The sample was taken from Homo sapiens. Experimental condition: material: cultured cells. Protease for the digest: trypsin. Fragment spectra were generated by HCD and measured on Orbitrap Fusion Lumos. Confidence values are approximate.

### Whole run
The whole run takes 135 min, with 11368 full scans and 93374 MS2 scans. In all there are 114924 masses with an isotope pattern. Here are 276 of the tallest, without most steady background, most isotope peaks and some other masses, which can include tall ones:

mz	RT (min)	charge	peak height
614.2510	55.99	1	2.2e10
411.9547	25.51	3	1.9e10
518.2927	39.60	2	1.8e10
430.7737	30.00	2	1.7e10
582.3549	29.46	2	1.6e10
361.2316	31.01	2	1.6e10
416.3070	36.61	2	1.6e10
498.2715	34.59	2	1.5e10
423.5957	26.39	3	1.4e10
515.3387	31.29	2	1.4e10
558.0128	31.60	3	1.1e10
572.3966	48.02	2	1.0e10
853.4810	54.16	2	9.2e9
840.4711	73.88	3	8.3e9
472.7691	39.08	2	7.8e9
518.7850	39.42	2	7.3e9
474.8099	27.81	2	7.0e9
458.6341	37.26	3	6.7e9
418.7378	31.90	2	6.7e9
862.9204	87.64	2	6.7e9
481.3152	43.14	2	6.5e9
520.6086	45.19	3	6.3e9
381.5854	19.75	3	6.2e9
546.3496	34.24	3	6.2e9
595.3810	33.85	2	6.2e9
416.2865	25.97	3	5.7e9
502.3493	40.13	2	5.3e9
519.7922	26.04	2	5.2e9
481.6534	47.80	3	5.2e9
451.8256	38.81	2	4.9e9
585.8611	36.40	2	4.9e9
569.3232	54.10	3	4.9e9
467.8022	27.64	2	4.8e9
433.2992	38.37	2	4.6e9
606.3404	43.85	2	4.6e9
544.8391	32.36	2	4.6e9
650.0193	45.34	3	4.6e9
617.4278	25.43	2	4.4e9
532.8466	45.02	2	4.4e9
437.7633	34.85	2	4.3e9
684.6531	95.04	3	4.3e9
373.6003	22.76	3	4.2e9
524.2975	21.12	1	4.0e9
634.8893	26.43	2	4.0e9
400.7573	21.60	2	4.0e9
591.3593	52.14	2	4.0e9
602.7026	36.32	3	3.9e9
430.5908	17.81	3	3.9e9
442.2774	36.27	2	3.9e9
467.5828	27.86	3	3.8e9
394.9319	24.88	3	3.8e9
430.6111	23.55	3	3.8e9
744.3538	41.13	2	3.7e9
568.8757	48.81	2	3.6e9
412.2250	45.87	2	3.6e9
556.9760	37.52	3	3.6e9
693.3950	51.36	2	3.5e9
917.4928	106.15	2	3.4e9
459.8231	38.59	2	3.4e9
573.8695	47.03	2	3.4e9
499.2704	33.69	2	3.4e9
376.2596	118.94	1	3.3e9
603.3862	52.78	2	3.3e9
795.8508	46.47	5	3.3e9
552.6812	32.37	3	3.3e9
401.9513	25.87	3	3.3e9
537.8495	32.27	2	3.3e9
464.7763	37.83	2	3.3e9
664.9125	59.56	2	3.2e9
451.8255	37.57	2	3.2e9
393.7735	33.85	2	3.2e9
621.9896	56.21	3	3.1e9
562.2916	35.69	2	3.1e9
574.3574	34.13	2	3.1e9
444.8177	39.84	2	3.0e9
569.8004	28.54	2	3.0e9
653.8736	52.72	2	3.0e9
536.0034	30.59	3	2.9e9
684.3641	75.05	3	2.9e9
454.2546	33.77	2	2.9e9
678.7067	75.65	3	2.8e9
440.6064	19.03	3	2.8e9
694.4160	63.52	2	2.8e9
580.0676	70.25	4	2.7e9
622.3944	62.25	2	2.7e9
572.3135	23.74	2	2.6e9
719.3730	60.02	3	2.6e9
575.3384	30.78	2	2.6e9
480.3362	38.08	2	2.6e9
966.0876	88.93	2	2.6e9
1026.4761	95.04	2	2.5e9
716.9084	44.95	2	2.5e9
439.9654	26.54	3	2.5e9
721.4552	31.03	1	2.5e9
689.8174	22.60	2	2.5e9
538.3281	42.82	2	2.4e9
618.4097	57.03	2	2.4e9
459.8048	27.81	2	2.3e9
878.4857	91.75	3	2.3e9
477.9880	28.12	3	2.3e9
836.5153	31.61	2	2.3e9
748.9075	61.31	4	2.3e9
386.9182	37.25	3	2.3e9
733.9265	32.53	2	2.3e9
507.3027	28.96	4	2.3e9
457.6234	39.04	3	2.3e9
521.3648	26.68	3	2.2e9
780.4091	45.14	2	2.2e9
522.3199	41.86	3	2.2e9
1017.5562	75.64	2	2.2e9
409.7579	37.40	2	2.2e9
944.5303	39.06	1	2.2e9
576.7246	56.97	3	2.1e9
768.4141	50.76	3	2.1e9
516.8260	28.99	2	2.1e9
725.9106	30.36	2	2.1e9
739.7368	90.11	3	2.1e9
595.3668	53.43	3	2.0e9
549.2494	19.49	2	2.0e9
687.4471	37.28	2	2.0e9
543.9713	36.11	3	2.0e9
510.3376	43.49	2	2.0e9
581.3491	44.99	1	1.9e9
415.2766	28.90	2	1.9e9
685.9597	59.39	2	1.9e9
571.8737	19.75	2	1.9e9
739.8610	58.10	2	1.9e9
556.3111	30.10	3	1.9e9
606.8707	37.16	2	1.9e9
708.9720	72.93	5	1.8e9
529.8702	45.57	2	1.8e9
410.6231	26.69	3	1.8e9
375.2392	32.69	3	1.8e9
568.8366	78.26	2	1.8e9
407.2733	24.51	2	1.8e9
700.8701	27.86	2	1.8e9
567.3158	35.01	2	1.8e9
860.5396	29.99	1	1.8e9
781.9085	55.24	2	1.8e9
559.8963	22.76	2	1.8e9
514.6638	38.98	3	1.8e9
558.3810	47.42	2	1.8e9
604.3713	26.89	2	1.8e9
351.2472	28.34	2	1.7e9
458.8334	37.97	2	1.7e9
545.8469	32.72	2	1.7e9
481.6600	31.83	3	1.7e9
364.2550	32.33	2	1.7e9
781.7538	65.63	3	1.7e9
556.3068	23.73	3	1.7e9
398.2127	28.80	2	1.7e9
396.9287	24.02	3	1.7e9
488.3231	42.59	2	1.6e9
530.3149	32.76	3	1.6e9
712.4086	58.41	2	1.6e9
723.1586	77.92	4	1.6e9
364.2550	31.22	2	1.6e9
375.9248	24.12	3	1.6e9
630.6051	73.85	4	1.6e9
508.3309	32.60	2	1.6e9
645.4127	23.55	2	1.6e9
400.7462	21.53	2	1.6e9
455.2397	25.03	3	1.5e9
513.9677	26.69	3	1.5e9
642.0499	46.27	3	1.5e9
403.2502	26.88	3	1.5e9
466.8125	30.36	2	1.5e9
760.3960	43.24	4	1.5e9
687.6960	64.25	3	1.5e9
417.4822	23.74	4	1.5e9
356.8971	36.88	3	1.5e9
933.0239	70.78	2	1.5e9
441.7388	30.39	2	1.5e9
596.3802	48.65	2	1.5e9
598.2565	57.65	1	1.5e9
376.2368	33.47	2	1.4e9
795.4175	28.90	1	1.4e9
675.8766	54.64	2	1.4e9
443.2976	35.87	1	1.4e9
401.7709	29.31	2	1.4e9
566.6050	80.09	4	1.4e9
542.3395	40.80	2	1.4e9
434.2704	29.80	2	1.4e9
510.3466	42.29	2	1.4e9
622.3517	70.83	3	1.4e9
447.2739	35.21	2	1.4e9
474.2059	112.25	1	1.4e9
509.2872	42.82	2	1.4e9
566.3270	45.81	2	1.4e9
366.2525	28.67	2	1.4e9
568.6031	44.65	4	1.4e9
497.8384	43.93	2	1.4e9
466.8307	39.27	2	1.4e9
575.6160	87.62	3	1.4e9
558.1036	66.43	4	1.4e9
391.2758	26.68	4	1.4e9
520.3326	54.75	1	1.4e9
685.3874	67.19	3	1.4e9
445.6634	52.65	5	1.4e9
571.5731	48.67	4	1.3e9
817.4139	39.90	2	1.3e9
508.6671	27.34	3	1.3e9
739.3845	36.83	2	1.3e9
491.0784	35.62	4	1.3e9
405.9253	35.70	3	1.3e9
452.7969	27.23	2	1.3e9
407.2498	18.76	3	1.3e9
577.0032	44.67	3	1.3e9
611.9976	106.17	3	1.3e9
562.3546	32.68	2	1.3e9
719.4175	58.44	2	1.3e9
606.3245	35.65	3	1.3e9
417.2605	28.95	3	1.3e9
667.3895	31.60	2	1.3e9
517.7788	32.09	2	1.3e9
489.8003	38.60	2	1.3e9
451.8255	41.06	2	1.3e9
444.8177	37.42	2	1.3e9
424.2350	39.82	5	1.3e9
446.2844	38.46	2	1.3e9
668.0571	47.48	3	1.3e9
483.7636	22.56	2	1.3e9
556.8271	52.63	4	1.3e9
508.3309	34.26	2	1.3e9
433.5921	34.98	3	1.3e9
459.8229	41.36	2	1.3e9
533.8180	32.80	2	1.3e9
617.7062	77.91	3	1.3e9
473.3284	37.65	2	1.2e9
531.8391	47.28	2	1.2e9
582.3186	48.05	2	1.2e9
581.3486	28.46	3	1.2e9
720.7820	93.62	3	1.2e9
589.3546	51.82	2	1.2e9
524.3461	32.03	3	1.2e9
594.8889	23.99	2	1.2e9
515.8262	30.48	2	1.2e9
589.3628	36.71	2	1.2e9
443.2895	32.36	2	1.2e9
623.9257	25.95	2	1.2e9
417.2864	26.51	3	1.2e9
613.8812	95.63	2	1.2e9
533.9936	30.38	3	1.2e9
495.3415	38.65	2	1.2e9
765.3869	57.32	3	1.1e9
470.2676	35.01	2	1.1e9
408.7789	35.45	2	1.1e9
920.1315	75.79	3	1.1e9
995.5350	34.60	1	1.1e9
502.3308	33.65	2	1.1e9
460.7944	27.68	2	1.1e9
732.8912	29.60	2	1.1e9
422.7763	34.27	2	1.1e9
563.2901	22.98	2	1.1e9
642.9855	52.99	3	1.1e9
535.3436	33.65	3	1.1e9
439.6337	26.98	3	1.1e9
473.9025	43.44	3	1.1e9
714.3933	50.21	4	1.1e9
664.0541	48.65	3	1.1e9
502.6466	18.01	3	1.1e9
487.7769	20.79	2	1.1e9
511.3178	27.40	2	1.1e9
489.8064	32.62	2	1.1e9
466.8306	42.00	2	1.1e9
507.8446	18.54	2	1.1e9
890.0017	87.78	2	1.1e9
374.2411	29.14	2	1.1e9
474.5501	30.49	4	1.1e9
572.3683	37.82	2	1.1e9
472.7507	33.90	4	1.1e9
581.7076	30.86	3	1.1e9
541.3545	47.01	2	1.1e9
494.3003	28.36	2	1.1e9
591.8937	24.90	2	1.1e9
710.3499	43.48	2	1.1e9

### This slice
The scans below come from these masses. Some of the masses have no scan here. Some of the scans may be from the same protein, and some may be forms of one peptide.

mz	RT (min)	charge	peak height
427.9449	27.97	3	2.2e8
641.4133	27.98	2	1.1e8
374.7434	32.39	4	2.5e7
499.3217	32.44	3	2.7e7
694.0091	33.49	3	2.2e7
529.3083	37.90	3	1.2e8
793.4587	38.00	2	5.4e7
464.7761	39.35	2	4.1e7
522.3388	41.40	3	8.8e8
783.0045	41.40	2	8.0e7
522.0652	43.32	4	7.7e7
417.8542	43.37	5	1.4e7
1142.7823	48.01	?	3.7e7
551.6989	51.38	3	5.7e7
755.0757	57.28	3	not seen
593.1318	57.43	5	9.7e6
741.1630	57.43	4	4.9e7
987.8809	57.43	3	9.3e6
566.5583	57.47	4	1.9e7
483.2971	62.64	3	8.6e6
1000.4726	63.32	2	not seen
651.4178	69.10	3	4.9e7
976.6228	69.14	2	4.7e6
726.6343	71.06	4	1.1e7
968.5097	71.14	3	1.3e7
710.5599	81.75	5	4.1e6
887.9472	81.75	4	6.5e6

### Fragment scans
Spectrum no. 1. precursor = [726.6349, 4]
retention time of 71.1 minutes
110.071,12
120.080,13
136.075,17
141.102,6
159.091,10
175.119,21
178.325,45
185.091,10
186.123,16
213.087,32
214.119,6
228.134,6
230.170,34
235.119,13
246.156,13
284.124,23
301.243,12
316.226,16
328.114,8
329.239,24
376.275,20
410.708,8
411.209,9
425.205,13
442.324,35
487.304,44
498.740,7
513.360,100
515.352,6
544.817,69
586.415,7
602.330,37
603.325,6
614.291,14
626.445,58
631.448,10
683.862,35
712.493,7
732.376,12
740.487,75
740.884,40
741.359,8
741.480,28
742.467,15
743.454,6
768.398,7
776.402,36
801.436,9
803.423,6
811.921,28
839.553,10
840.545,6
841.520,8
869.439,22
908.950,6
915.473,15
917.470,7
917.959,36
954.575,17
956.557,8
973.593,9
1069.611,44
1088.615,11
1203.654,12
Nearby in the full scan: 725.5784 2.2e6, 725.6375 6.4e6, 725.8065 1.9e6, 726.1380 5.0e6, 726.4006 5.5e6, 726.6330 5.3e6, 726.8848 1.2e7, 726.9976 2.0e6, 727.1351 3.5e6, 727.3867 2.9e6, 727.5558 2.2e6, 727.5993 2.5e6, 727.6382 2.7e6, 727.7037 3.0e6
Ranked matches:
1. [TMT6plex]-VIAINVDDPDAANYN[Deamidated]DINDVK[TMT6plex]R (0.99)
Labelled peaks:
- b3, 513.360
- b5, 740.487
- y7^2, 544.817
- b4, 626.445
- b8, 1069.611
- y6^2, 487.304
- y10^2, 740.884
- y8^2, 602.330
- y14^2, 917.959
- y11^2, 776.402
- b2, 442.324
- y9^2, 683.862
- whole tag, 230.170
- DP internal, 213.087
- y12^2, 811.921
- b1, 329.239
- PDA internal, 284.124
- y13^2, 869.439
- y1, 175.119
- Y immonium, 136.075
- b7, 954.575
- y3^2, 316.226
- NV-28 internal, 186.123
- y8, 1203.654
- y10-17^2, 732.376
- a1, 301.243
- y3, 631.448
- b6, 839.553
- DP-28 internal, 185.091
- y6, 973.593
- DDP internal, 328.114
- a5, 712.493
- NV internal, 214.119
- IN internal, 228.134
- y14-18^2, 908.950
- y2-17, 515.352

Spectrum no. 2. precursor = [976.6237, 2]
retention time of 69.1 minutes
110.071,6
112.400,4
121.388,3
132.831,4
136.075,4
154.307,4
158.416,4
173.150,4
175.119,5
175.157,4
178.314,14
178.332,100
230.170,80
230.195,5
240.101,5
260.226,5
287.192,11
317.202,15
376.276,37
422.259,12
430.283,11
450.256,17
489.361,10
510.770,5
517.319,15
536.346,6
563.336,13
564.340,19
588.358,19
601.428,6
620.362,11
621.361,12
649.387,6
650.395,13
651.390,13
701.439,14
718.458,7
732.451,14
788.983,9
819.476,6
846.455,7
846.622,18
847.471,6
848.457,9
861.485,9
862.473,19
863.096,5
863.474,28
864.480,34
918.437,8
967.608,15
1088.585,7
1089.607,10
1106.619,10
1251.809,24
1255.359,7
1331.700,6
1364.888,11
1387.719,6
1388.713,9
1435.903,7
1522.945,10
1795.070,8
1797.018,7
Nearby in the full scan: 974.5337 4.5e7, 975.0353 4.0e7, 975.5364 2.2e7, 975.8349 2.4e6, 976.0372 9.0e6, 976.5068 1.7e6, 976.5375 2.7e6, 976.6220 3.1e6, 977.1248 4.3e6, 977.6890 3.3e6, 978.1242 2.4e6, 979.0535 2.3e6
Ranked matches:
1. [TMT6plex]-SLSAIYLEK[TMT6plex]LK[TMT6plex] (0.99)
Labelled peaks:
- whole tag, 230.170
- y1, 376.276
- y6, 1251.809
- b4, 588.358
- y3, 846.622
- precursor-18^2, 967.608
- b1, 317.202
- b3, 517.319
- b5, 701.439
- b9^2, 732.451
- y7, 1364.888
- b2, 430.283
- y9, 1522.945
- y2, 489.361
- b8, 1106.619
- b10^2, 788.983
- y8^2, 718.458
- y8, 1435.903
- Y immonium, 136.075

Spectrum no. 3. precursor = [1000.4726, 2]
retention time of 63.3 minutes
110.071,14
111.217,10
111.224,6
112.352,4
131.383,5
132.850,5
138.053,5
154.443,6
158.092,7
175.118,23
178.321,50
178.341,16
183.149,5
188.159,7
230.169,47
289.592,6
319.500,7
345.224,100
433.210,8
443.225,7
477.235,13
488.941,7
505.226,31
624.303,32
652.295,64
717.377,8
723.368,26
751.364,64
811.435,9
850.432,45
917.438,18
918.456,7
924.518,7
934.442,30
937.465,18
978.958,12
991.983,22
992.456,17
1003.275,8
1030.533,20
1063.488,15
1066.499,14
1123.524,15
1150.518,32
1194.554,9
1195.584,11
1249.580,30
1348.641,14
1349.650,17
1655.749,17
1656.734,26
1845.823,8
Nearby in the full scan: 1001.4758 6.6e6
Ranked matches:
1. [TMT6plex]-DC[Carbamidomethyl]FVVSEGANTMDIGR (0.99)
Labelled peaks:
- y3, 345.224
- b4, 751.364
- b3, 652.295
- whole tag, 230.169
- b5, 850.432
- y11, 1150.518
- a3, 624.303
- b2, 505.226
- y12, 1249.580
- y9, 934.442
- a4, 723.368
- y1, 175.118
- b6, 937.465
- y13 isotope, 1349.650
- y10, 1063.488
- b8, 1123.524
- b7, 1066.499
- y13, 1348.641
- a2, 477.235
- b9, 1194.554
- y4-17, 443.225
- y1-17, 158.092

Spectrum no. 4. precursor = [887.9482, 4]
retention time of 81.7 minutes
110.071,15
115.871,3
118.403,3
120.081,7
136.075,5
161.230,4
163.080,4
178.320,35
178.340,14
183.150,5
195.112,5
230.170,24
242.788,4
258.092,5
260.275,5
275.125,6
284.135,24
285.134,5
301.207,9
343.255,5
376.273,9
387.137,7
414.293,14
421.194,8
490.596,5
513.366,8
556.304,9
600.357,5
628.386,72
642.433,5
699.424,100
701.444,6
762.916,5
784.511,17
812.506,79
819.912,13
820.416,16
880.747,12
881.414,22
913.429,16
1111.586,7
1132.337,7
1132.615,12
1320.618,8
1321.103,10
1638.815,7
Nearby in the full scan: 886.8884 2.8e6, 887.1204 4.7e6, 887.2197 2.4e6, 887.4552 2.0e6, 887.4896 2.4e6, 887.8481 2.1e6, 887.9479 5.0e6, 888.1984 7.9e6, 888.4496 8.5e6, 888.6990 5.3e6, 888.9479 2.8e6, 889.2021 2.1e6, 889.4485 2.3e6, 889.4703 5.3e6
Ranked matches:
1. [TMT6plex]-AIVDALPPPC[Carbamidomethyl]ESAC[Carbamidomethyl]TVPTDVDK[TMT6plex]WFHHQ (0.90)
Labelled peaks:
- b5, 699.424
- b6, 812.506
- b4, 628.386
- whole tag, 230.170
- y2, 284.135
- a6, 784.511
- y11^2 isotope, 820.416
- H immonium, 110.071
- b2, 414.293
- y11^2, 819.912
- y20^3, 880.747
- y6^2, 556.304
- b1, 301.207
- b3, 513.366
- y20^2, 1320.618
- y3, 421.194
- y11, 1638.815
- y6, 1111.586
- F immonium, 120.081
- HH internal, 275.125
- PC[Carbamidomethyl] internal, 258.092
- FH internal, 285.134
- PP internal, 195.112

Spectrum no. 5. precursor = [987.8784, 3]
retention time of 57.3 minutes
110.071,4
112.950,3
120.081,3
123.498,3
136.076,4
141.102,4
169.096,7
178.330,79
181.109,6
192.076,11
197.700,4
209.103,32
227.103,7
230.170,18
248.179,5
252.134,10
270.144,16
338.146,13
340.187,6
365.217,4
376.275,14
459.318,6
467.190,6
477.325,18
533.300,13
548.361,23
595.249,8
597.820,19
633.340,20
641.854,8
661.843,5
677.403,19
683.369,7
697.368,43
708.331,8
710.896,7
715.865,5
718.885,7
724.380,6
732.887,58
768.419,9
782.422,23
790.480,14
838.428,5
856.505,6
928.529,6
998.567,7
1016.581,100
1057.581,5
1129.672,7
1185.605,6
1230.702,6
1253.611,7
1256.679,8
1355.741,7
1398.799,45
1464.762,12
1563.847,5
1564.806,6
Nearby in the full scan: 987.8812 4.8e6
Ranked matches:
1. AHEEQLK[TMT6plex]EAQAVPATLPELEATK[TMT6plex] (0.99)
Labelled peaks:
- y7, 1016.581
- b11^2, 732.887
- y11, 1398.799
- b10^2, 697.368
- b2, 209.103
- y3, 548.361
- b12^2, 782.422
- b9^2, 633.340
- b8^2, 597.820
- y4, 677.403
- whole tag, 230.170
- y2, 477.325
- PAT internal, 270.144
- y5, 790.480
- y1, 376.275
- b7^2, 533.300
- b3, 338.146
- b11, 1464.762
- PAT-18 internal, 252.134
- b5, 595.249
- b6, 708.331
- PE internal, 227.103
- PA internal, 169.096
- y7-18, 998.567
- y8, 1129.672
- a2, 181.109
- LPE internal, 340.187
- b11-17^2, 724.380
- y9, 1230.702
- y2-18, 459.318
- b4, 467.190
- b12, 1563.847
- PA-28 internal, 141.102
- H immonium, 110.071

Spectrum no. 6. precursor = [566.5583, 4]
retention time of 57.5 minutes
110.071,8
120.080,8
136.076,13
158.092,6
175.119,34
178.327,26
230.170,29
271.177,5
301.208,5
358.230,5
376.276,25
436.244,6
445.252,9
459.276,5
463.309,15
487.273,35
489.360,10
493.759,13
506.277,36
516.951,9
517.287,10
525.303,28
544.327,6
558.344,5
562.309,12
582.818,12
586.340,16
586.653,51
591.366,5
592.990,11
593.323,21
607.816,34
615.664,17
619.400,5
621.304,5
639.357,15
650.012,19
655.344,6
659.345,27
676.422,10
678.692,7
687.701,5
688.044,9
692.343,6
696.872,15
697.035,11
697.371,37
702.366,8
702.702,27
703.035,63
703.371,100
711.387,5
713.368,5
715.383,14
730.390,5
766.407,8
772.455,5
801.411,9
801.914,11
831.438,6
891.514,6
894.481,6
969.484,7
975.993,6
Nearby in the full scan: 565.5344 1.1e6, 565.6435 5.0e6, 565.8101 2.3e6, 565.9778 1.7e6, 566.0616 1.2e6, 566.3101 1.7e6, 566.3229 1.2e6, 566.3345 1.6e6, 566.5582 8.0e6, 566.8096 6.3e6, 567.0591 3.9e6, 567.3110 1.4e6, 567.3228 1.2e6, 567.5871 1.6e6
Ranked matches:
1. [TMT6plex]-AGEVERDLDK[TMT6plex]ADSMIR (0.99)
Labelled peaks:
- b12^3, 586.653
- b5-18, 697.371
- y4, 506.277
- b3, 487.273
- b9^2, 607.816
- y1, 175.119
- whole tag, 230.170
- y7^2, 525.303
- b14^3, 659.345
- y13^3 isotope, 593.323
- b13^3, 615.664
- b4, 586.340
- y9^2, 639.357
- y10^2, 696.872
- b5, 715.383
- b7^2, 493.759
- y8^2, 582.818
- b15^3, 697.035
- y13^3, 592.990
- y11^3 isotope, 517.287
- y11^3, 516.951
- y11-17^2, 766.407
- b7-17, 969.484
- y6, 692.343
- y1-17, 158.092
- DK[TMT6plex]A internal, 544.327
- b6^2, 436.244
- a3, 459.276
- b2, 358.230
- y2-17, 271.177
- b1, 301.208
- a4, 558.344
- y5, 621.304

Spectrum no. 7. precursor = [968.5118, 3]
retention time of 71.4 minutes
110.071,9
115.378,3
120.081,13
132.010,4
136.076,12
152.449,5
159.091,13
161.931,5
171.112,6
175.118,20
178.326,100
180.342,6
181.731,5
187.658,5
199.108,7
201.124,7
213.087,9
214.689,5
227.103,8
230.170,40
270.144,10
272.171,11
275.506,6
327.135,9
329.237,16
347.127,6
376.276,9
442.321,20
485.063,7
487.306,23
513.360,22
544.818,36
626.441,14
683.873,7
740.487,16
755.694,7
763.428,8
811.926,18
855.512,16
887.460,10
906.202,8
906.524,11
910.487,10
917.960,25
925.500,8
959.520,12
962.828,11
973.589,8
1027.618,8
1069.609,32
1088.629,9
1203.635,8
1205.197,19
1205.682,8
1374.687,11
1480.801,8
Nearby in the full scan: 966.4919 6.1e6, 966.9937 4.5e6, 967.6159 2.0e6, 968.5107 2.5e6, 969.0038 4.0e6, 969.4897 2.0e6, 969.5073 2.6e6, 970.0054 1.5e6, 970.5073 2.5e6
Same neutral mass as scan 1, at another charge and at about the same time. Recurring here: scan 1's y1, y6, y6^2, y7^2, y8, y9^2, y12^2 and y14^2.
Ranked matches:
1. [TMT6plex]-VIAINVDDPDAANYN[Deamidated]DINDVK[TMT6plex]R (0.90)
2. [TMT6plex]-VIAINVDDPDAAN[Deamidated]YNDINDVK[TMT6plex]R (0.05)
Labelled peaks for the first candidate:
- whole tag, 230.170
- y7^2, 544.818
- b8, 1069.609
- y14^2, 917.960
- y6^2, 487.306
- b3, 513.360
- b2, 442.321
- y1, 175.118
- y12^2, 811.926
- b5, 740.487
- b1, 329.237
- b4, 626.441
- Y immonium, 136.076
- precursor-17^3, 962.828
- y7, 1088.629
- y8, 1203.635
- y6, 973.589
- y9^2, 683.873

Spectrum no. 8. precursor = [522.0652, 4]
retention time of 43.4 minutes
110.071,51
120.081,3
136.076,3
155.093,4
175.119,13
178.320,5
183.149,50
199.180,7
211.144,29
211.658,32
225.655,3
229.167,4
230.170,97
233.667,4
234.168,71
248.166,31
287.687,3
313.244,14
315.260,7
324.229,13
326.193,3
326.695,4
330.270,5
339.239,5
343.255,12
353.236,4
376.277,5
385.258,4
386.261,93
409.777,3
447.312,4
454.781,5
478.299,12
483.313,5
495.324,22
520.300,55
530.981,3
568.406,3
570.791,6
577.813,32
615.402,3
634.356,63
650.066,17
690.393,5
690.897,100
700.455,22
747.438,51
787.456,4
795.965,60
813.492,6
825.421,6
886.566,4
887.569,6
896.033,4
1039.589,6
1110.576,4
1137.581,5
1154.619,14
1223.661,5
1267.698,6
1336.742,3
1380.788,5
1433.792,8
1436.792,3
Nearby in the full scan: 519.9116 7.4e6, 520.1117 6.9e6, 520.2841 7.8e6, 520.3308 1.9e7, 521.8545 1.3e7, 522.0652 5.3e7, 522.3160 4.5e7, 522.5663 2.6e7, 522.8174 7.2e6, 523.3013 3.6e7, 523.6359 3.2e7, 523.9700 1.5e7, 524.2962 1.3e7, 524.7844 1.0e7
Ranked matches:
1. HK[TMT6plex]PLLIDMNK[TMT6plex]VYR (0.99)
Labelled peaks:
- y9^2, 690.897
- whole tag, 230.170
- y8^2, 634.356
- y11^2, 795.965
- y6^2, 520.300
- H immonium, 110.071
- y10^2, 747.438
- PL-28 internal, 183.149
- y7^2, 577.813
- b2^2, 248.166
- PL internal, 211.144
- b2, 495.324
- y12^3, 650.066
- y7, 1154.619
- y1, 175.119
- PLL internal, 324.229
- b2-17, 478.299
- y6, 1039.589
- y8, 1267.698
- y5^2, 454.781
- y9, 1380.788
- b4^2, 353.236
- y11-17^2, 787.456
- b5^2, 409.777
- y11^3, 530.981
- Y immonium, 136.076
- b3-18^2, 287.687
- K[TMT6plex]PL internal, 568.406

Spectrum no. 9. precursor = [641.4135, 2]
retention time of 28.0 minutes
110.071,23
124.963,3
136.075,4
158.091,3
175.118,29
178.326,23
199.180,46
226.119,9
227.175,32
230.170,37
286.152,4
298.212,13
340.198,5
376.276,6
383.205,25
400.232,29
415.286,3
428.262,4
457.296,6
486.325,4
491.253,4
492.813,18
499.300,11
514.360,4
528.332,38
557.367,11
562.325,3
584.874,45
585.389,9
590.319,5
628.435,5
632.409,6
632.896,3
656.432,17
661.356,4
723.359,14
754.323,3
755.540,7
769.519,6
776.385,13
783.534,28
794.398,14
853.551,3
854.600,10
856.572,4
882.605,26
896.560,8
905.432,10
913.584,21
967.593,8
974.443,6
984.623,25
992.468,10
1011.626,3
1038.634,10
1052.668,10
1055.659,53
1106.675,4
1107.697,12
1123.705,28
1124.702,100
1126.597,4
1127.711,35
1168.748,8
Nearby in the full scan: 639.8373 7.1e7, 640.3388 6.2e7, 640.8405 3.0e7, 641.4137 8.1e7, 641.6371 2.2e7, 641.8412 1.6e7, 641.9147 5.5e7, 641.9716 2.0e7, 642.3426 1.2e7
Ranked matches:
1. LLAAGK[TMT6plex]VPQR (0.99)
Labelled peaks:
- y8, 1055.659
- a2, 199.180
- y9^2, 584.874
- y8^2, 528.332
- whole tag, 230.170
- b2, 227.175
- y1, 175.118
- y3, 400.232
- b6, 783.534
- b7, 882.605
- y3-17, 383.205
- y7, 984.623
- y6, 913.584
- y7^2, 492.813
- b3, 298.212
- b9, 1107.697
- y4, 499.300
- AAGK[TMT6plex] internal, 557.367
- y8-17, 1038.634
- PQ internal, 226.119
- y9, 1168.748
- y6-17, 896.560
- y7-17, 967.593
- a6, 755.540
- y6^2, 457.296
- precursor-18^2, 632.409
- GK[TMT6plex]V internal, 514.360
- AGK[TMT6plex] internal, 486.325
- y5, 856.572
- y2-17, 286.152
- precursor-17^2, 632.896
- GK[TMT6plex] internal, 415.286
- y1-17, 158.091

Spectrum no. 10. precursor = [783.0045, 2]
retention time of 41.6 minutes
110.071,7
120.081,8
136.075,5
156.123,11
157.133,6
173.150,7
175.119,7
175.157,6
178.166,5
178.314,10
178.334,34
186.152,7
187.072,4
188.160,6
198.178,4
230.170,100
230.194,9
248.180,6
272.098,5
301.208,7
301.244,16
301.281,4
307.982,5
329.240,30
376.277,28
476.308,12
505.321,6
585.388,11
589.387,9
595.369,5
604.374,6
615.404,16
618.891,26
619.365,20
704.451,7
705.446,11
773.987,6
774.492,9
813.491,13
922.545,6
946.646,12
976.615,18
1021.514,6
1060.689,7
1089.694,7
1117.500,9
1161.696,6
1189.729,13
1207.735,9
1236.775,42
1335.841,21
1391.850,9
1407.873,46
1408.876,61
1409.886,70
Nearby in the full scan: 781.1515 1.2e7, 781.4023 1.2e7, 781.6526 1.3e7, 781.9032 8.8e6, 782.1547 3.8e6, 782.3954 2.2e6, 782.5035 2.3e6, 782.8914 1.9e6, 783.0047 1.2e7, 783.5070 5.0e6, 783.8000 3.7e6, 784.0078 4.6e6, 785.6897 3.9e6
Ranked matches:
1. [TMT6plex]-VFLK[TMT6plex]NEK[TMT6plex] (0.99)
Labelled peaks:
- whole tag, 230.170
- y6, 1236.775
- b1, 329.240
- y1, 376.277
- y6^2, 618.891
- y3, 619.365
- y4, 976.615
- a1, 301.244
- b6, 1189.729
- b4, 946.646
- b2, 476.308
- LK[TMT6plex]N internal, 585.388
- precursor-17^2, 774.492
- b3, 589.387
- F immonium, 120.081
- y5, 1089.694
- b5, 1060.689
- precursor-18^2, 773.987
- y2, 505.321
- b6^2, 595.369

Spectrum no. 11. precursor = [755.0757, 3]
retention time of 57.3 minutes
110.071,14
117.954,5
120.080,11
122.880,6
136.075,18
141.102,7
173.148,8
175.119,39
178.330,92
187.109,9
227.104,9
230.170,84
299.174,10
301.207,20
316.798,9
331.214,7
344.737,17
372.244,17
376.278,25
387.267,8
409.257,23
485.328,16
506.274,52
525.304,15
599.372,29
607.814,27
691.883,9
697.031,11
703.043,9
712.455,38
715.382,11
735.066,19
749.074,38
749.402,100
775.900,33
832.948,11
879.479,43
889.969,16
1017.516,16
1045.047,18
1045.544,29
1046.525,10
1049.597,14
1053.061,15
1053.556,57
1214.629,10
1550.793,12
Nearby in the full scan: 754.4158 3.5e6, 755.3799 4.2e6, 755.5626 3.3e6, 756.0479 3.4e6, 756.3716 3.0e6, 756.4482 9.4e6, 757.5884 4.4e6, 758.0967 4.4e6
Same neutral mass as scan 6, in a different charge state and at about the same time. Recurring here: that scan's b1, b5, b9^2, y1, y4 and y7^2.
Ranked matches:
1. [TMT6plex]-AGEVERDLDK[TMT6plex]ADSMIR (0.90)
Labelled peaks:
- precursor-17^3, 749.402
- whole tag, 230.170
- y4, 506.274
- b12^2, 879.479
- y1, 175.119
- precursor-18^3, 749.074
- b15^2 isotope, 1045.544
- b9^2, 607.814
- b1, 301.207
- b15^2, 1045.047
- y7^2, 525.304
- y7, 1049.597
- b5, 715.382
- b9, 1214.629

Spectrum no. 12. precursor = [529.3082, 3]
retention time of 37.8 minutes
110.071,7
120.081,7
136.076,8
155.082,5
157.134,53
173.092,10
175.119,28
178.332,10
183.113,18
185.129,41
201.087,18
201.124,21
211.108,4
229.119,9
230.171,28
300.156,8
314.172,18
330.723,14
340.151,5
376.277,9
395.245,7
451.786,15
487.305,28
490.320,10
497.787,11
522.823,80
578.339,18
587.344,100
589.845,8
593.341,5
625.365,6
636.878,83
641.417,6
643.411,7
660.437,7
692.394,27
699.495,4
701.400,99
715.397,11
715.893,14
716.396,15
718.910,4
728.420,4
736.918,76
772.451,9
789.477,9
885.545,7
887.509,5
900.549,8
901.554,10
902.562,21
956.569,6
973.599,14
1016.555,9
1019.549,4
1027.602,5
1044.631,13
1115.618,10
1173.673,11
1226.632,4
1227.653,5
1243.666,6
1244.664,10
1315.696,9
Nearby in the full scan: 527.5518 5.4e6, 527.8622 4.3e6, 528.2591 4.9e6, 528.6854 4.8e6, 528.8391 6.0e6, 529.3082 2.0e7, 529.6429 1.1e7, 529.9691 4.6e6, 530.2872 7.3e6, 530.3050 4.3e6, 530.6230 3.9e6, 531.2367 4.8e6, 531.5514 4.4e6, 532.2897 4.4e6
Ranked matches:
1. LAEVEAALEK[TMT6plex]QR (0.99)
Labelled peaks:
- y8^2, 587.344
- y10^2, 701.400
- y9^2, 636.878
- y7^2, 522.823
- y11^2, 736.918
- a2, 157.134
- b2, 185.129
- y6^2, 487.305
- whole tag, 230.171
- y1, 175.119
- y10-18^2, 692.394
- EV-28 internal, 201.124
- y5, 902.562
- AE internal, 201.087
- y8-18^2, 578.339
- b3, 314.172
- y5^2, 451.786
- y3^2, 330.723
- y6, 973.599
- y7, 1044.631
- y8, 1173.673
- AE-28 internal, 173.092
- EV internal, 229.119
- y4, 789.477
- y4-17, 772.451
- AEV internal, 300.156
- y4^2, 395.245
- y5-17, 885.545
- y3-17, 643.411
- y3, 660.437
- y6-17, 956.569
- y7-17, 1027.602
- EV-18 internal, 211.108

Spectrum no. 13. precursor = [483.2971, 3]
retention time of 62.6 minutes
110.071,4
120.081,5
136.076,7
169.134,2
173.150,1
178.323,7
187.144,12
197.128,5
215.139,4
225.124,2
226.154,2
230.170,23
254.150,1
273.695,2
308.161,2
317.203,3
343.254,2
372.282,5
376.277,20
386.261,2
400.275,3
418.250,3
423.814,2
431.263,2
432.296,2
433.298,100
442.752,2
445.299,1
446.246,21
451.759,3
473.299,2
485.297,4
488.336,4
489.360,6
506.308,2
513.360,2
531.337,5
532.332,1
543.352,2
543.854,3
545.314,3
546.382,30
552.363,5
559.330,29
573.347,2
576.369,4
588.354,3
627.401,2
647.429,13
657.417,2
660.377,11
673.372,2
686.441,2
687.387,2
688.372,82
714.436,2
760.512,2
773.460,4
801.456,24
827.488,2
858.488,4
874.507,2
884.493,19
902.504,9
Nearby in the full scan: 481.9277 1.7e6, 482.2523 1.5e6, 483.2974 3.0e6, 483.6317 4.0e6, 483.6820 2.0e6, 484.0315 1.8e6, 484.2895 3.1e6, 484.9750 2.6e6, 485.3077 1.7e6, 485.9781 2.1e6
Ranked matches:
1. [TMT6plex]-SELELTLGK[TMT6plex] (0.99)
Labelled peaks:
- y2, 433.298
- b4, 688.372
- y3, 546.382
- b3, 559.330
- b5, 801.456
- whole tag, 230.170
- b2, 446.246
- y1, 376.277
- b6-18, 884.493
- y4, 647.429
- LT-28 internal, 187.144
- a4, 660.377
- b6, 902.504
- LT-18 internal, 197.128
- a3, 531.337
- a5, 773.460
- LT internal, 215.139
- a2, 418.250
- b1, 317.203
- a6, 874.507
- y5, 760.512
- y3^2, 273.695

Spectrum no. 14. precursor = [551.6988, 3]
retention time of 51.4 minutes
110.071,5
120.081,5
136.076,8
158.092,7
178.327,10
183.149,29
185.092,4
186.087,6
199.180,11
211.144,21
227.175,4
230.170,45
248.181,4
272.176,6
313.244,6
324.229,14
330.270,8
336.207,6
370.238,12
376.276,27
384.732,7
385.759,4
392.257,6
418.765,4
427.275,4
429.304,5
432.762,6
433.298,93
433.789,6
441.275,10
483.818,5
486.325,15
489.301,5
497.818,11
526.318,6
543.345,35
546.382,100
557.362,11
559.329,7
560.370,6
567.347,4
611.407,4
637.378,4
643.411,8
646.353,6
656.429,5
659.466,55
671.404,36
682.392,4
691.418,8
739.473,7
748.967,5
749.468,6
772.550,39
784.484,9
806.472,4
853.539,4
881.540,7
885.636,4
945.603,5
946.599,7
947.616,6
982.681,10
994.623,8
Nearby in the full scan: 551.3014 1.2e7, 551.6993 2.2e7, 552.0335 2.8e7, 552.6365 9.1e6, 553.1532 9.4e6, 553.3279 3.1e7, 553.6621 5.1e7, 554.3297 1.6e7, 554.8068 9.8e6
Ranked matches:
1. NAK[TMT6plex]QPLLIIGK[TMT6plex] (0.99)
Labelled peaks:
- y3, 546.382
- y2, 433.298
- y4, 659.466
- whole tag, 230.170
- y5, 772.550
- b4, 671.404
- b3, 543.345
- PL-28 internal, 183.149
- y1, 376.276
- PL internal, 211.144
- K[TMT6plex]Q internal, 486.325
- PLL internal, 324.229
- b7^2, 497.818
- AK[TMT6plex]Q internal, 557.362
- LL-28 internal, 199.180
- y7, 982.681
- b6^2, 441.275
- a4, 643.411
- b7, 994.623
- b6, 881.540
- a2, 158.092
- b5^2, 384.732
- b6-17^2, 432.762
- b4^2, 336.207
- b2, 186.087
- b3^2, 272.176
- b3-17, 526.318
- AK[TMT6plex] internal, 429.304
- b7-17^2, 489.301
- y6, 885.636
- LL internal, 227.175

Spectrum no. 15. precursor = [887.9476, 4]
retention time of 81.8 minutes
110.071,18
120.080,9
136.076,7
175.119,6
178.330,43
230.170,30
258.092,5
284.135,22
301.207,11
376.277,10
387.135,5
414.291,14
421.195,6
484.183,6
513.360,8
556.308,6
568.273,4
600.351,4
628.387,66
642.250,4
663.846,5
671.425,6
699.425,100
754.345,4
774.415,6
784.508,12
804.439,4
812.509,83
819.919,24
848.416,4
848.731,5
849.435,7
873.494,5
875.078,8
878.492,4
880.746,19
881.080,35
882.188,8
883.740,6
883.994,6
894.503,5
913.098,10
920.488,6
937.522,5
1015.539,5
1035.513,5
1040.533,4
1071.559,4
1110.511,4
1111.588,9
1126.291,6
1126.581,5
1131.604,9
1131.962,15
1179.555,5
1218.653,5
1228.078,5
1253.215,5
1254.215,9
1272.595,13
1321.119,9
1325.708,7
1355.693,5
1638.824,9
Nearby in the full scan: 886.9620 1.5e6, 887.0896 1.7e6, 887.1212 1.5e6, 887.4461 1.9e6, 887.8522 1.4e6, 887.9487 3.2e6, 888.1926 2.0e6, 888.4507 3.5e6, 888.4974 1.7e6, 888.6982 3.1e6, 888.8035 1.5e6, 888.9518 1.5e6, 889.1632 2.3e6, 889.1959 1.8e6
Same precursor as scan 4 and at about the same time. Shared peaks include scan 4's b6, y2, y3, y6, y6^2, y11, y11^2 and y20^3.
Ranked matches:
1. [TMT6plex]-AIVDALPPPC[Carbamidomethyl]ESAC[Carbamidomethyl]TVPTDVDK[TMT6plex]WFHHQ (0.99)
Labelled peaks:
- b5, 699.425
- b6, 812.509
- b4, 628.387
- y20^3 isotope, 881.080
- whole tag, 230.170
- y11^2, 819.919
- y2, 284.135
- y20^3, 880.746
- H immonium, 110.071
- b2, 414.291
- b1, 301.207
- y21^3, 913.098
- y11, 1638.824
- y6, 1111.588
- F immonium, 120.080
- b3, 513.360
- y8, 1325.708
- y6^2, 556.308
- y3, 421.195
- PC[Carbamidomethyl] internal, 258.092
- y15^2, 1035.513
- PC[Carbamidomethyl]E internal, 387.135
- y5, 754.345

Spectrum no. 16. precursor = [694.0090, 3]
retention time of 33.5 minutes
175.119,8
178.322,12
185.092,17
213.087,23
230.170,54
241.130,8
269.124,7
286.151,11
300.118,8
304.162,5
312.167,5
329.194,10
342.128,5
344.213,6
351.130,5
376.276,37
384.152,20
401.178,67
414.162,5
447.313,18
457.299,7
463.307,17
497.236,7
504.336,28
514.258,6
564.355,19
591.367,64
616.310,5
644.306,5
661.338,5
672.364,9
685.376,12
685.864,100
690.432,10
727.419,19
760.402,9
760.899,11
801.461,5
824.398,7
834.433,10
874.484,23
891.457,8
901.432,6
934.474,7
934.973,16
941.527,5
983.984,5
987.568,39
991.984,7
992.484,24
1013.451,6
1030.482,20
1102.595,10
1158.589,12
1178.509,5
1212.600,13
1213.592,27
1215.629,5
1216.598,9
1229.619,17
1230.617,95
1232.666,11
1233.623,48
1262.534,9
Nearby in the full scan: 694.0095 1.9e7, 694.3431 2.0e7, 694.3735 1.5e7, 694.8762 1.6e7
Ranked matches:
1. PDSNFAERSEEQVSGAK[TMT6plex] (0.99)
Labelled peaks:
- y4, 591.367
- whole tag, 230.170
- y1, 376.276
- y3, 504.336
- b2, 213.087
- y2, 447.313
- a2, 185.092
- y15^2 isotope, 934.973
- y12^2 isotope, 760.899
- y5, 690.432
- b11, 1262.534
- y12^2, 760.402
- b3, 300.118
- y15^2, 934.474
- y16^2, 991.984
- b4, 414.162
- y6-17, 801.461

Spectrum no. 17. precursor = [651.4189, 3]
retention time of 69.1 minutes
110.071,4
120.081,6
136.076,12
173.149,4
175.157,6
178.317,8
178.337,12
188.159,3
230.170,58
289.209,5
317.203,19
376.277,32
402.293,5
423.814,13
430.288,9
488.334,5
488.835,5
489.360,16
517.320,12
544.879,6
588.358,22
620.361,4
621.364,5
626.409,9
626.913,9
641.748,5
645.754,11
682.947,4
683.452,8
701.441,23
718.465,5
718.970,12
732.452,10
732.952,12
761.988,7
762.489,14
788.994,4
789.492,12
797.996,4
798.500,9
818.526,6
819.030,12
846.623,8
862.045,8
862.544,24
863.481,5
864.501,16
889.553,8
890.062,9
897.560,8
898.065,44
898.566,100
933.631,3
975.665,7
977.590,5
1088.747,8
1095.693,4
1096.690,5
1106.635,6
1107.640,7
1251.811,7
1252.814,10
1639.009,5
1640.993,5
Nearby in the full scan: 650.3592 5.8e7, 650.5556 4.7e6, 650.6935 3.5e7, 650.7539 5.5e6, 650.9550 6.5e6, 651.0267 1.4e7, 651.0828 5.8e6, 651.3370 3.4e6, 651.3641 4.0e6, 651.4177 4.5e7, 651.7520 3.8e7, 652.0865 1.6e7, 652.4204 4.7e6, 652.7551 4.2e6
The same neutral mass as scan 2, at another charge and at about the same time. Recurring here: that scan's b8, b9^2, b10^2, y1, y2, y3, y6 and y8^2.
Ranked matches:
1. [TMT6plex]-SLSAIYLEK[TMT6plex]LK[TMT6plex] (0.99)
Labelled peaks:
- whole tag, 230.170
- y1, 376.277
- b5, 701.441
- b4, 588.358
- b1, 317.203
- b6, 864.501
- y2, 489.360
- y9^2 isotope, 762.489
- y3^2, 423.814
- b9^2 isotope, 732.952
- b3, 517.320
- Y immonium, 136.076
- y6 isotope, 1252.814
- b9^2, 732.452
- y6^2 isotope, 626.913
- b2, 430.288
- y6^2, 626.409
- y5, 1088.747
- y3, 846.623
- y9^2, 761.988
- y4, 975.665
- y6, 1251.811
- b8 isotope, 1107.640
- y5^2, 544.879
- b8, 1106.635
- y10^2, 818.526
- b7, 977.590
- y8^2, 718.465
- y4^2 isotope, 488.835
- y4^2, 488.334
- a2, 402.293
- a1, 289.209
- y7^2, 682.947
- b10^2, 788.994

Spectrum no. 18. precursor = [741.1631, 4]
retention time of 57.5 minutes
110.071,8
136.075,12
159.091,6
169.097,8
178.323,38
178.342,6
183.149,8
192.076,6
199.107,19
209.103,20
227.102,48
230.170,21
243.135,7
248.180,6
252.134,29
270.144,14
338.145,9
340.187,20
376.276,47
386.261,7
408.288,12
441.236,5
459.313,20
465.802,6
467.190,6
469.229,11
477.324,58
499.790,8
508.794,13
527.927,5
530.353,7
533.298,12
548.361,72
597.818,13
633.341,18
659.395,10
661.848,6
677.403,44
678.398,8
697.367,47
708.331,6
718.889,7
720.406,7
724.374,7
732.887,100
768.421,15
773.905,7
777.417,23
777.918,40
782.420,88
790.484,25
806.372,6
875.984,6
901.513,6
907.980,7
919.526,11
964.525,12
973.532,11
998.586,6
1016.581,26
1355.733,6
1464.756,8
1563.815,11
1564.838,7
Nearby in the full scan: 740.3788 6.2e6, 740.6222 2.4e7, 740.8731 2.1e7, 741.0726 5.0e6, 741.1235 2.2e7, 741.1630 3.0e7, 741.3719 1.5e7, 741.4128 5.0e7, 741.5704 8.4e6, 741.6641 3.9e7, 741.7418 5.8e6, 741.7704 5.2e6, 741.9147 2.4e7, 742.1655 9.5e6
The same neutral mass as scan 5, at another charge and at about the same time. Recurring here: that scan's b12, b12^2, y1, y2, y3, y4, y5 and y7.
Ranked matches:
1. AHEEQLK[TMT6plex]EAQAVPATLPELEATK[TMT6plex] (0.99)
Labelled peaks:
- b11^2, 732.887
- b12^2, 782.420
- y3, 548.361
- y2, 477.324
- PE internal, 227.102
- y1, 376.276
- b10^2, 697.367
- y4, 677.403
- PAT-18 internal, 252.134
- y7, 1016.581
- y5, 790.484
- whole tag, 230.170
- b2, 209.103
- LPE internal, 340.187
- y2-18, 459.313
- PE-28 internal, 199.107
- b9^2, 633.341
- PAT internal, 270.144
- y7^2, 508.794
- b8^2, 597.818
- b7^2, 533.298
- b16-18^2, 964.525
- b16^2, 973.532
- b12, 1563.815
- y6, 919.526
- PELE internal, 469.229
- y4-18, 659.395
- b3, 338.145
- H immonium, 110.071
- y7-18^2, 499.790
- b11, 1464.756
- PA internal, 169.097
- EL internal, 243.135
- b12-17^2, 773.905
- b11-17^2, 724.374
- b15-18^2, 907.980
- y3-18, 530.353
- b6, 708.331
- b4, 467.190
- y6-18, 901.513
- y15-17^2, 875.984
- TLPE internal, 441.236

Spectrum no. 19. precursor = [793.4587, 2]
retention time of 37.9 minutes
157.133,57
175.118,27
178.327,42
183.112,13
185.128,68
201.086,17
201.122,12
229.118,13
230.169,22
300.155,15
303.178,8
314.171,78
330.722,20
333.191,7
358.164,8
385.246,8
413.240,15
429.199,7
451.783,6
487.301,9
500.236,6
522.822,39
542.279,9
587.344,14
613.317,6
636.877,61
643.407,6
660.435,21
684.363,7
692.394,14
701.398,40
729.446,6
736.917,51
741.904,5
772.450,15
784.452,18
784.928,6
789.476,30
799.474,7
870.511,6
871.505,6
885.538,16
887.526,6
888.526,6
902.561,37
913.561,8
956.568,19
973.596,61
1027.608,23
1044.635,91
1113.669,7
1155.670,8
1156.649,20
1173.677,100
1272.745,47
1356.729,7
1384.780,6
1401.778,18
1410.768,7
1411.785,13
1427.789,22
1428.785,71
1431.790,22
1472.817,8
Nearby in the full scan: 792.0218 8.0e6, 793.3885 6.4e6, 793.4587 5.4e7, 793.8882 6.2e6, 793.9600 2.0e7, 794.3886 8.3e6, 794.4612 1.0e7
The same neutral mass as scan 12, at another charge and at about the same time. The peaks in common include that scan's y6^2, y7, y7^2, y8, y8^2, y9^2, y10^2 and y11^2.
Ranked matches:
1. LAEVEAALEK[TMT6plex]QR (0.99)
Labelled peaks:
- y8, 1173.677
- y7, 1044.635
- b3, 314.171
- b2, 185.128
- y6, 973.596
- y9^2, 636.877
- a2, 157.133
- y11^2, 736.917
- y9, 1272.745
- y10^2, 701.398
- y7^2, 522.822
- y5, 902.561
- y4, 789.476
- y1, 175.118
- y7-17, 1027.608
- whole tag, 230.169
- y3, 660.435
- y8-17, 1156.649
- y6-17, 956.568
- y10, 1401.778
- precursor-18^2, 784.452
- AE internal, 201.086
- y5-17, 885.538
- y4-17, 772.450
- AEV internal, 300.155
- b4, 413.240
- y10-18^2, 692.394
- y8^2, 587.344
- b11, 1411.785
- EV internal, 229.118
- EV-28 internal, 201.122
- b5, 542.279
- y6^2, 487.301
- a4, 385.246
- y2, 303.178
- y8-18, 1155.670
- y11, 1472.817
- AEVE internal, 429.199
- b7, 684.363
- b6, 613.317
- y3-17, 643.407

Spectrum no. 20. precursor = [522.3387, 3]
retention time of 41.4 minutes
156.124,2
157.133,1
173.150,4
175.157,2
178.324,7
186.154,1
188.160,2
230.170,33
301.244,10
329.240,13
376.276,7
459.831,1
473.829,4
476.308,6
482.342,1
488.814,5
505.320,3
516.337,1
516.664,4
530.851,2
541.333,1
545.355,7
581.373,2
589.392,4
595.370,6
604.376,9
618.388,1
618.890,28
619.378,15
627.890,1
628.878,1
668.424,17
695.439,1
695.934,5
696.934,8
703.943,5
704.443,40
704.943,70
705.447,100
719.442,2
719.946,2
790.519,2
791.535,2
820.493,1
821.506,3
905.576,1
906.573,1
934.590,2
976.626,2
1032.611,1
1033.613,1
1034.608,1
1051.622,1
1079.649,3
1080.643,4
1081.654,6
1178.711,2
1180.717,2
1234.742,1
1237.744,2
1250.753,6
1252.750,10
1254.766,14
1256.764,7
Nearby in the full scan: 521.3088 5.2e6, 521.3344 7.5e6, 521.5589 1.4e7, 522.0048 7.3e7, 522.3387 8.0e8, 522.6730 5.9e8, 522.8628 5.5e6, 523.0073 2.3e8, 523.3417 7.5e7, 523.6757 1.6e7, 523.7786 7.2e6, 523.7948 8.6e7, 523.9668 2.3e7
The same neutral mass as scan 10, at another charge and at about the same time. The peaks in common include scan 10's b1, b2, b3, b6^2, y1, y2, y4 and y6^2.
Ranked matches:
1. [TMT6plex]-VFLK[TMT6plex]NEK[TMT6plex] (0.99)
Labelled peaks:
- whole tag, 230.170
- y6^2, 618.890
- b1, 329.240
- a1, 301.244
- y1, 376.276
- y5^2, 545.355
- b2, 476.308
- b6^2, 595.370
- y4^2, 488.814
- b4^2, 473.829
- b3, 589.392
- precursor-17^3, 516.664
- y2, 505.320
- b5^2, 530.851
- y4, 976.626
- precursor-18^3, 516.337

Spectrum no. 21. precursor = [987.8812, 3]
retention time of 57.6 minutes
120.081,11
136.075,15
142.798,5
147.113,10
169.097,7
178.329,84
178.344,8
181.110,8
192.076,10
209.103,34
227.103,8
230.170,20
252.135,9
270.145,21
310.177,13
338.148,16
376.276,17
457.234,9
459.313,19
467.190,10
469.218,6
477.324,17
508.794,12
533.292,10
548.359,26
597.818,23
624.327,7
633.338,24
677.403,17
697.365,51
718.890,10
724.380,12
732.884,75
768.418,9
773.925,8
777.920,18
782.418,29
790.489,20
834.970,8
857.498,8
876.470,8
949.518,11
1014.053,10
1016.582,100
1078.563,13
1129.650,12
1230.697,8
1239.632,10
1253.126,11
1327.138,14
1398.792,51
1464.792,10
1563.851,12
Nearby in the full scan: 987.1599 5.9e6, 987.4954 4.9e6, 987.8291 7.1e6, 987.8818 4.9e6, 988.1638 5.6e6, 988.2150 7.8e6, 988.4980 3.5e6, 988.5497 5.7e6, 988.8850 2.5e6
The same neutral mass as scan 18, at another charge and at about the same time. Recurring here: that scan's b12^2, y1, y2, y3, y4, y5, y7 and y7^2.
Ranked matches:
1. AHEEQLK[TMT6plex]EAQAVPATLPELEATK[TMT6plex] (0.99)
Labelled peaks:
- y7, 1016.582
- b11^2, 732.884
- b10^2, 697.365
- y11, 1398.792
- b2, 209.103
- b12^2, 782.418
- y3, 548.359
- b9^2, 633.338
- b8^2, 597.818
- PAT internal, 270.145
- whole tag, 230.170
- y5, 790.489
- y2-18, 459.313
- y1, 376.276
- y4, 677.403
- y2, 477.324
- b3, 338.148
- y7^2, 508.794
- b11-17^2, 724.380
- b12, 1563.851
- y8, 1129.650
- b4, 467.190
- b7^2, 533.292
- PAT-18 internal, 252.135
- y9, 1230.697
- a2, 181.110
- PE internal, 227.103
- b9-18^2, 624.327
- PA internal, 169.097

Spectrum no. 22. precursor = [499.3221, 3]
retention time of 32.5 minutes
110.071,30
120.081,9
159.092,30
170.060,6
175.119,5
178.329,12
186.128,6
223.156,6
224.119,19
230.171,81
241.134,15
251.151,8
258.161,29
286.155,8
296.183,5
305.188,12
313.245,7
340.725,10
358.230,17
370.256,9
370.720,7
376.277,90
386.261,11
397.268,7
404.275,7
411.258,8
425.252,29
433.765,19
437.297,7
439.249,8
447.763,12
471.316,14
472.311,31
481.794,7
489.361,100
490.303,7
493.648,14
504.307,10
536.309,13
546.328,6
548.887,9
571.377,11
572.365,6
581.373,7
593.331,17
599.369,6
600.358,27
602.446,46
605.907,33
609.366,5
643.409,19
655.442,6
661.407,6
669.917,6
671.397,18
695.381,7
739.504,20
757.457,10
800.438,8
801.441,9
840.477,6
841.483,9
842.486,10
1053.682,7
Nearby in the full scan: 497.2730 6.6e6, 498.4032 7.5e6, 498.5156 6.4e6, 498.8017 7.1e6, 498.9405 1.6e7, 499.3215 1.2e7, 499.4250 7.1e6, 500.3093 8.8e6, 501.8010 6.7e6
Ranked matches:
1. WVNK[TMT6plex]HLIK[TMT6plex] (0.99)
Labelled peaks:
- y2, 489.361
- y1, 376.277
- whole tag, 230.171
- y3, 602.446
- y6^2, 605.907
- NK[TMT6plex] internal, 472.311
- H immonium, 110.071
- W immonium, 159.092
- a2, 258.161
- y4, 739.504
- precursor-17^3, 493.648
- b5^2, 447.763
- VNK[TMT6plex] internal, 571.377
- b4, 757.457
- b6^2, 504.307
- y5^2, 548.887
- y4^2, 370.256
- b5-17^2, 439.249
- b2, 286.155
- HL internal, 251.151
- b4-17^2, 370.720
- y7^3, 437.297
- y6^3, 404.275
- y7^2, 655.442
- HL-28 internal, 223.156
- NK[TMT6plex]H internal, 609.366

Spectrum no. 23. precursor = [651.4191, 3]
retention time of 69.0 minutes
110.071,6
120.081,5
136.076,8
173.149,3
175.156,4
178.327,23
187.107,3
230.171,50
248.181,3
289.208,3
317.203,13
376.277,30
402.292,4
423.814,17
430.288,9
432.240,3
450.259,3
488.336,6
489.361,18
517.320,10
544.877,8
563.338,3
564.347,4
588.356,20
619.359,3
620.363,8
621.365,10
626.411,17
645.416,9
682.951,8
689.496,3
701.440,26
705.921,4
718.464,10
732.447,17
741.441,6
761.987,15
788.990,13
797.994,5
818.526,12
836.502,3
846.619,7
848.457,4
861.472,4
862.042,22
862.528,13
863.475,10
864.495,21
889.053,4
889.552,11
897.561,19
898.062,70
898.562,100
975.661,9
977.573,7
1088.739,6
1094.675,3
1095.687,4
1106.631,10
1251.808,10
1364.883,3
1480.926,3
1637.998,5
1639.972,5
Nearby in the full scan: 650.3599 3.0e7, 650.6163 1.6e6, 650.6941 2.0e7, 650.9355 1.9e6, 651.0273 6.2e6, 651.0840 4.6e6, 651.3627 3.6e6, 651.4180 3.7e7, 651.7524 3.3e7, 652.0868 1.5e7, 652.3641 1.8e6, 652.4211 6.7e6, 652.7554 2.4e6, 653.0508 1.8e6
The same precursor as scan 17 and at about the same time. The peaks in common include that scan's y5, y5^2, y6, y6^2, y7^2, y8^2, y9^2 and y10^2.
Ranked matches:
1. [TMT6plex]-SLSAIYLEK[TMT6plex]LK[TMT6plex] (0.99)
Labelled peaks:
- whole tag, 230.171
- y1, 376.277
- b5, 701.440
- b6, 864.495
- b4, 588.356
- y2, 489.361
- y3^2, 423.814
- y6^2, 626.411
- b9^2, 732.447
- y9^2, 761.987
- b10^2, 788.990
- b1, 317.203
- y10^2, 818.526
- y6, 1251.808
- y8^2, 718.464
- b3, 517.320
- b8, 1106.631
- precursor-18^3, 645.416
- y4, 975.661
- b2, 430.288
- y7^2, 682.951
- Y immonium, 136.076
- y5^2, 544.877
- y3, 846.619
- y4^2, 488.336
- y5, 1088.739
- a2, 402.292
- a1, 289.208
- y7, 1364.883

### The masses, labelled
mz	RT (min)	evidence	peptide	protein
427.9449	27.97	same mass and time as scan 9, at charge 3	LLAAGK[TMT6plex]VPQR	PLEC
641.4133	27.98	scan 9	LLAAGK[TMT6plex]VPQR	PLEC
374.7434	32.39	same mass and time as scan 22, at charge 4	WVNK[TMT6plex]HLIK[TMT6plex]	PLEC
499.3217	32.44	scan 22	WVNK[TMT6plex]HLIK[TMT6plex]	PLEC
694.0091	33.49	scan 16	PDSNFAERSEEQVSGAK[TMT6plex]	HACL1
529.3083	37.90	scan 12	LAEVEAALEK[TMT6plex]QR	PLEC
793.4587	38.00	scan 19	LAEVEAALEK[TMT6plex]QR	PLEC
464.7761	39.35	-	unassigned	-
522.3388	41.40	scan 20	[TMT6plex]-VFLK[TMT6plex]NEK[TMT6plex]	PPA1
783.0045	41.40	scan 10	[TMT6plex]-VFLK[TMT6plex]NEK[TMT6plex]	PPA1
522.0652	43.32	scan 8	HK[TMT6plex]PLLIDMNK[TMT6plex]VYR	PLEC
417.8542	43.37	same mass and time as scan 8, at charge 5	HK[TMT6plex]PLLIDMNK[TMT6plex]VYR	PLEC
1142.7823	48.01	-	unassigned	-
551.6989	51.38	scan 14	NAK[TMT6plex]QPLLIIGK[TMT6plex]	HACL1
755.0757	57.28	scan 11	[TMT6plex]-AGEVERDLDK[TMT6plex]ADSMIR	PLEC
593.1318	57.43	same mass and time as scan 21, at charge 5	AHEEQLK[TMT6plex]EAQAVPATLPELEATK[TMT6plex]	PLEC
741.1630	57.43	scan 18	AHEEQLK[TMT6plex]EAQAVPATLPELEATK[TMT6plex]	PLEC
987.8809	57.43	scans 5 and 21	AHEEQLK[TMT6plex]EAQAVPATLPELEATK[TMT6plex]	PLEC
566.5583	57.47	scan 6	[TMT6plex]-AGEVERDLDK[TMT6plex]ADSMIR	PLEC
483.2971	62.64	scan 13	[TMT6plex]-SELELTLGK[TMT6plex]	PLEC
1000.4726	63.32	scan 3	[TMT6plex]-DC[Carbamidomethyl]FVVSEGANTMDIGR	HACL1
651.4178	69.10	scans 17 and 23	[TMT6plex]-SLSAIYLEK[TMT6plex]LK[TMT6plex]	PLEC
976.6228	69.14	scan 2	[TMT6plex]-SLSAIYLEK[TMT6plex]LK[TMT6plex]	PLEC
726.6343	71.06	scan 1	[TMT6plex]-VIAINVDDPDAANYN[Deamidated]DINDVK[TMT6plex]R	PPA1
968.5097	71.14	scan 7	[TMT6plex]-VIAINVDDPDAANYN[Deamidated]DINDVK[TMT6plex]R (site uncertain)	PPA1
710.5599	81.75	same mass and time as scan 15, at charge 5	[TMT6plex]-AIVDALPPPC[Carbamidomethyl]ESAC[Carbamidomethyl]TVPTDVDK[TMT6plex]WFHHQ	PPA1
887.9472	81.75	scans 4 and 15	[TMT6plex]-AIVDALPPPC[Carbamidomethyl]ESAC[Carbamidomethyl]TVPTDVDK[TMT6plex]WFHHQ	PPA1

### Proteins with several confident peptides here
- Scans 1, 4, 7, 10, 15 and 20: 3 peptides of Inorganic pyrophosphatase (PPA1, Q15181). These scans cover residues 19-25, 156-177 and 261-287 of its 289 residues.
- Scans 2, 5, 6, 8, 9, 11, 12, 13, 17, 18, 19, 21, 22 and 23: 8 peptides of Plectin (PLEC, Q15149). These scans cover residues 188-195, 337-349, 562-587, 1202-1210, 1216-1226, 1244-1266 and 1499-1510 of its 4684 residues.
- Scans 3, 14 and 16: 3 peptides of 2-hydroxyacyl-CoA lyase 1 (HACL1, Q9UJ83). These scans cover residues 2-18, 212-222 and 391-406 of its 578 residues.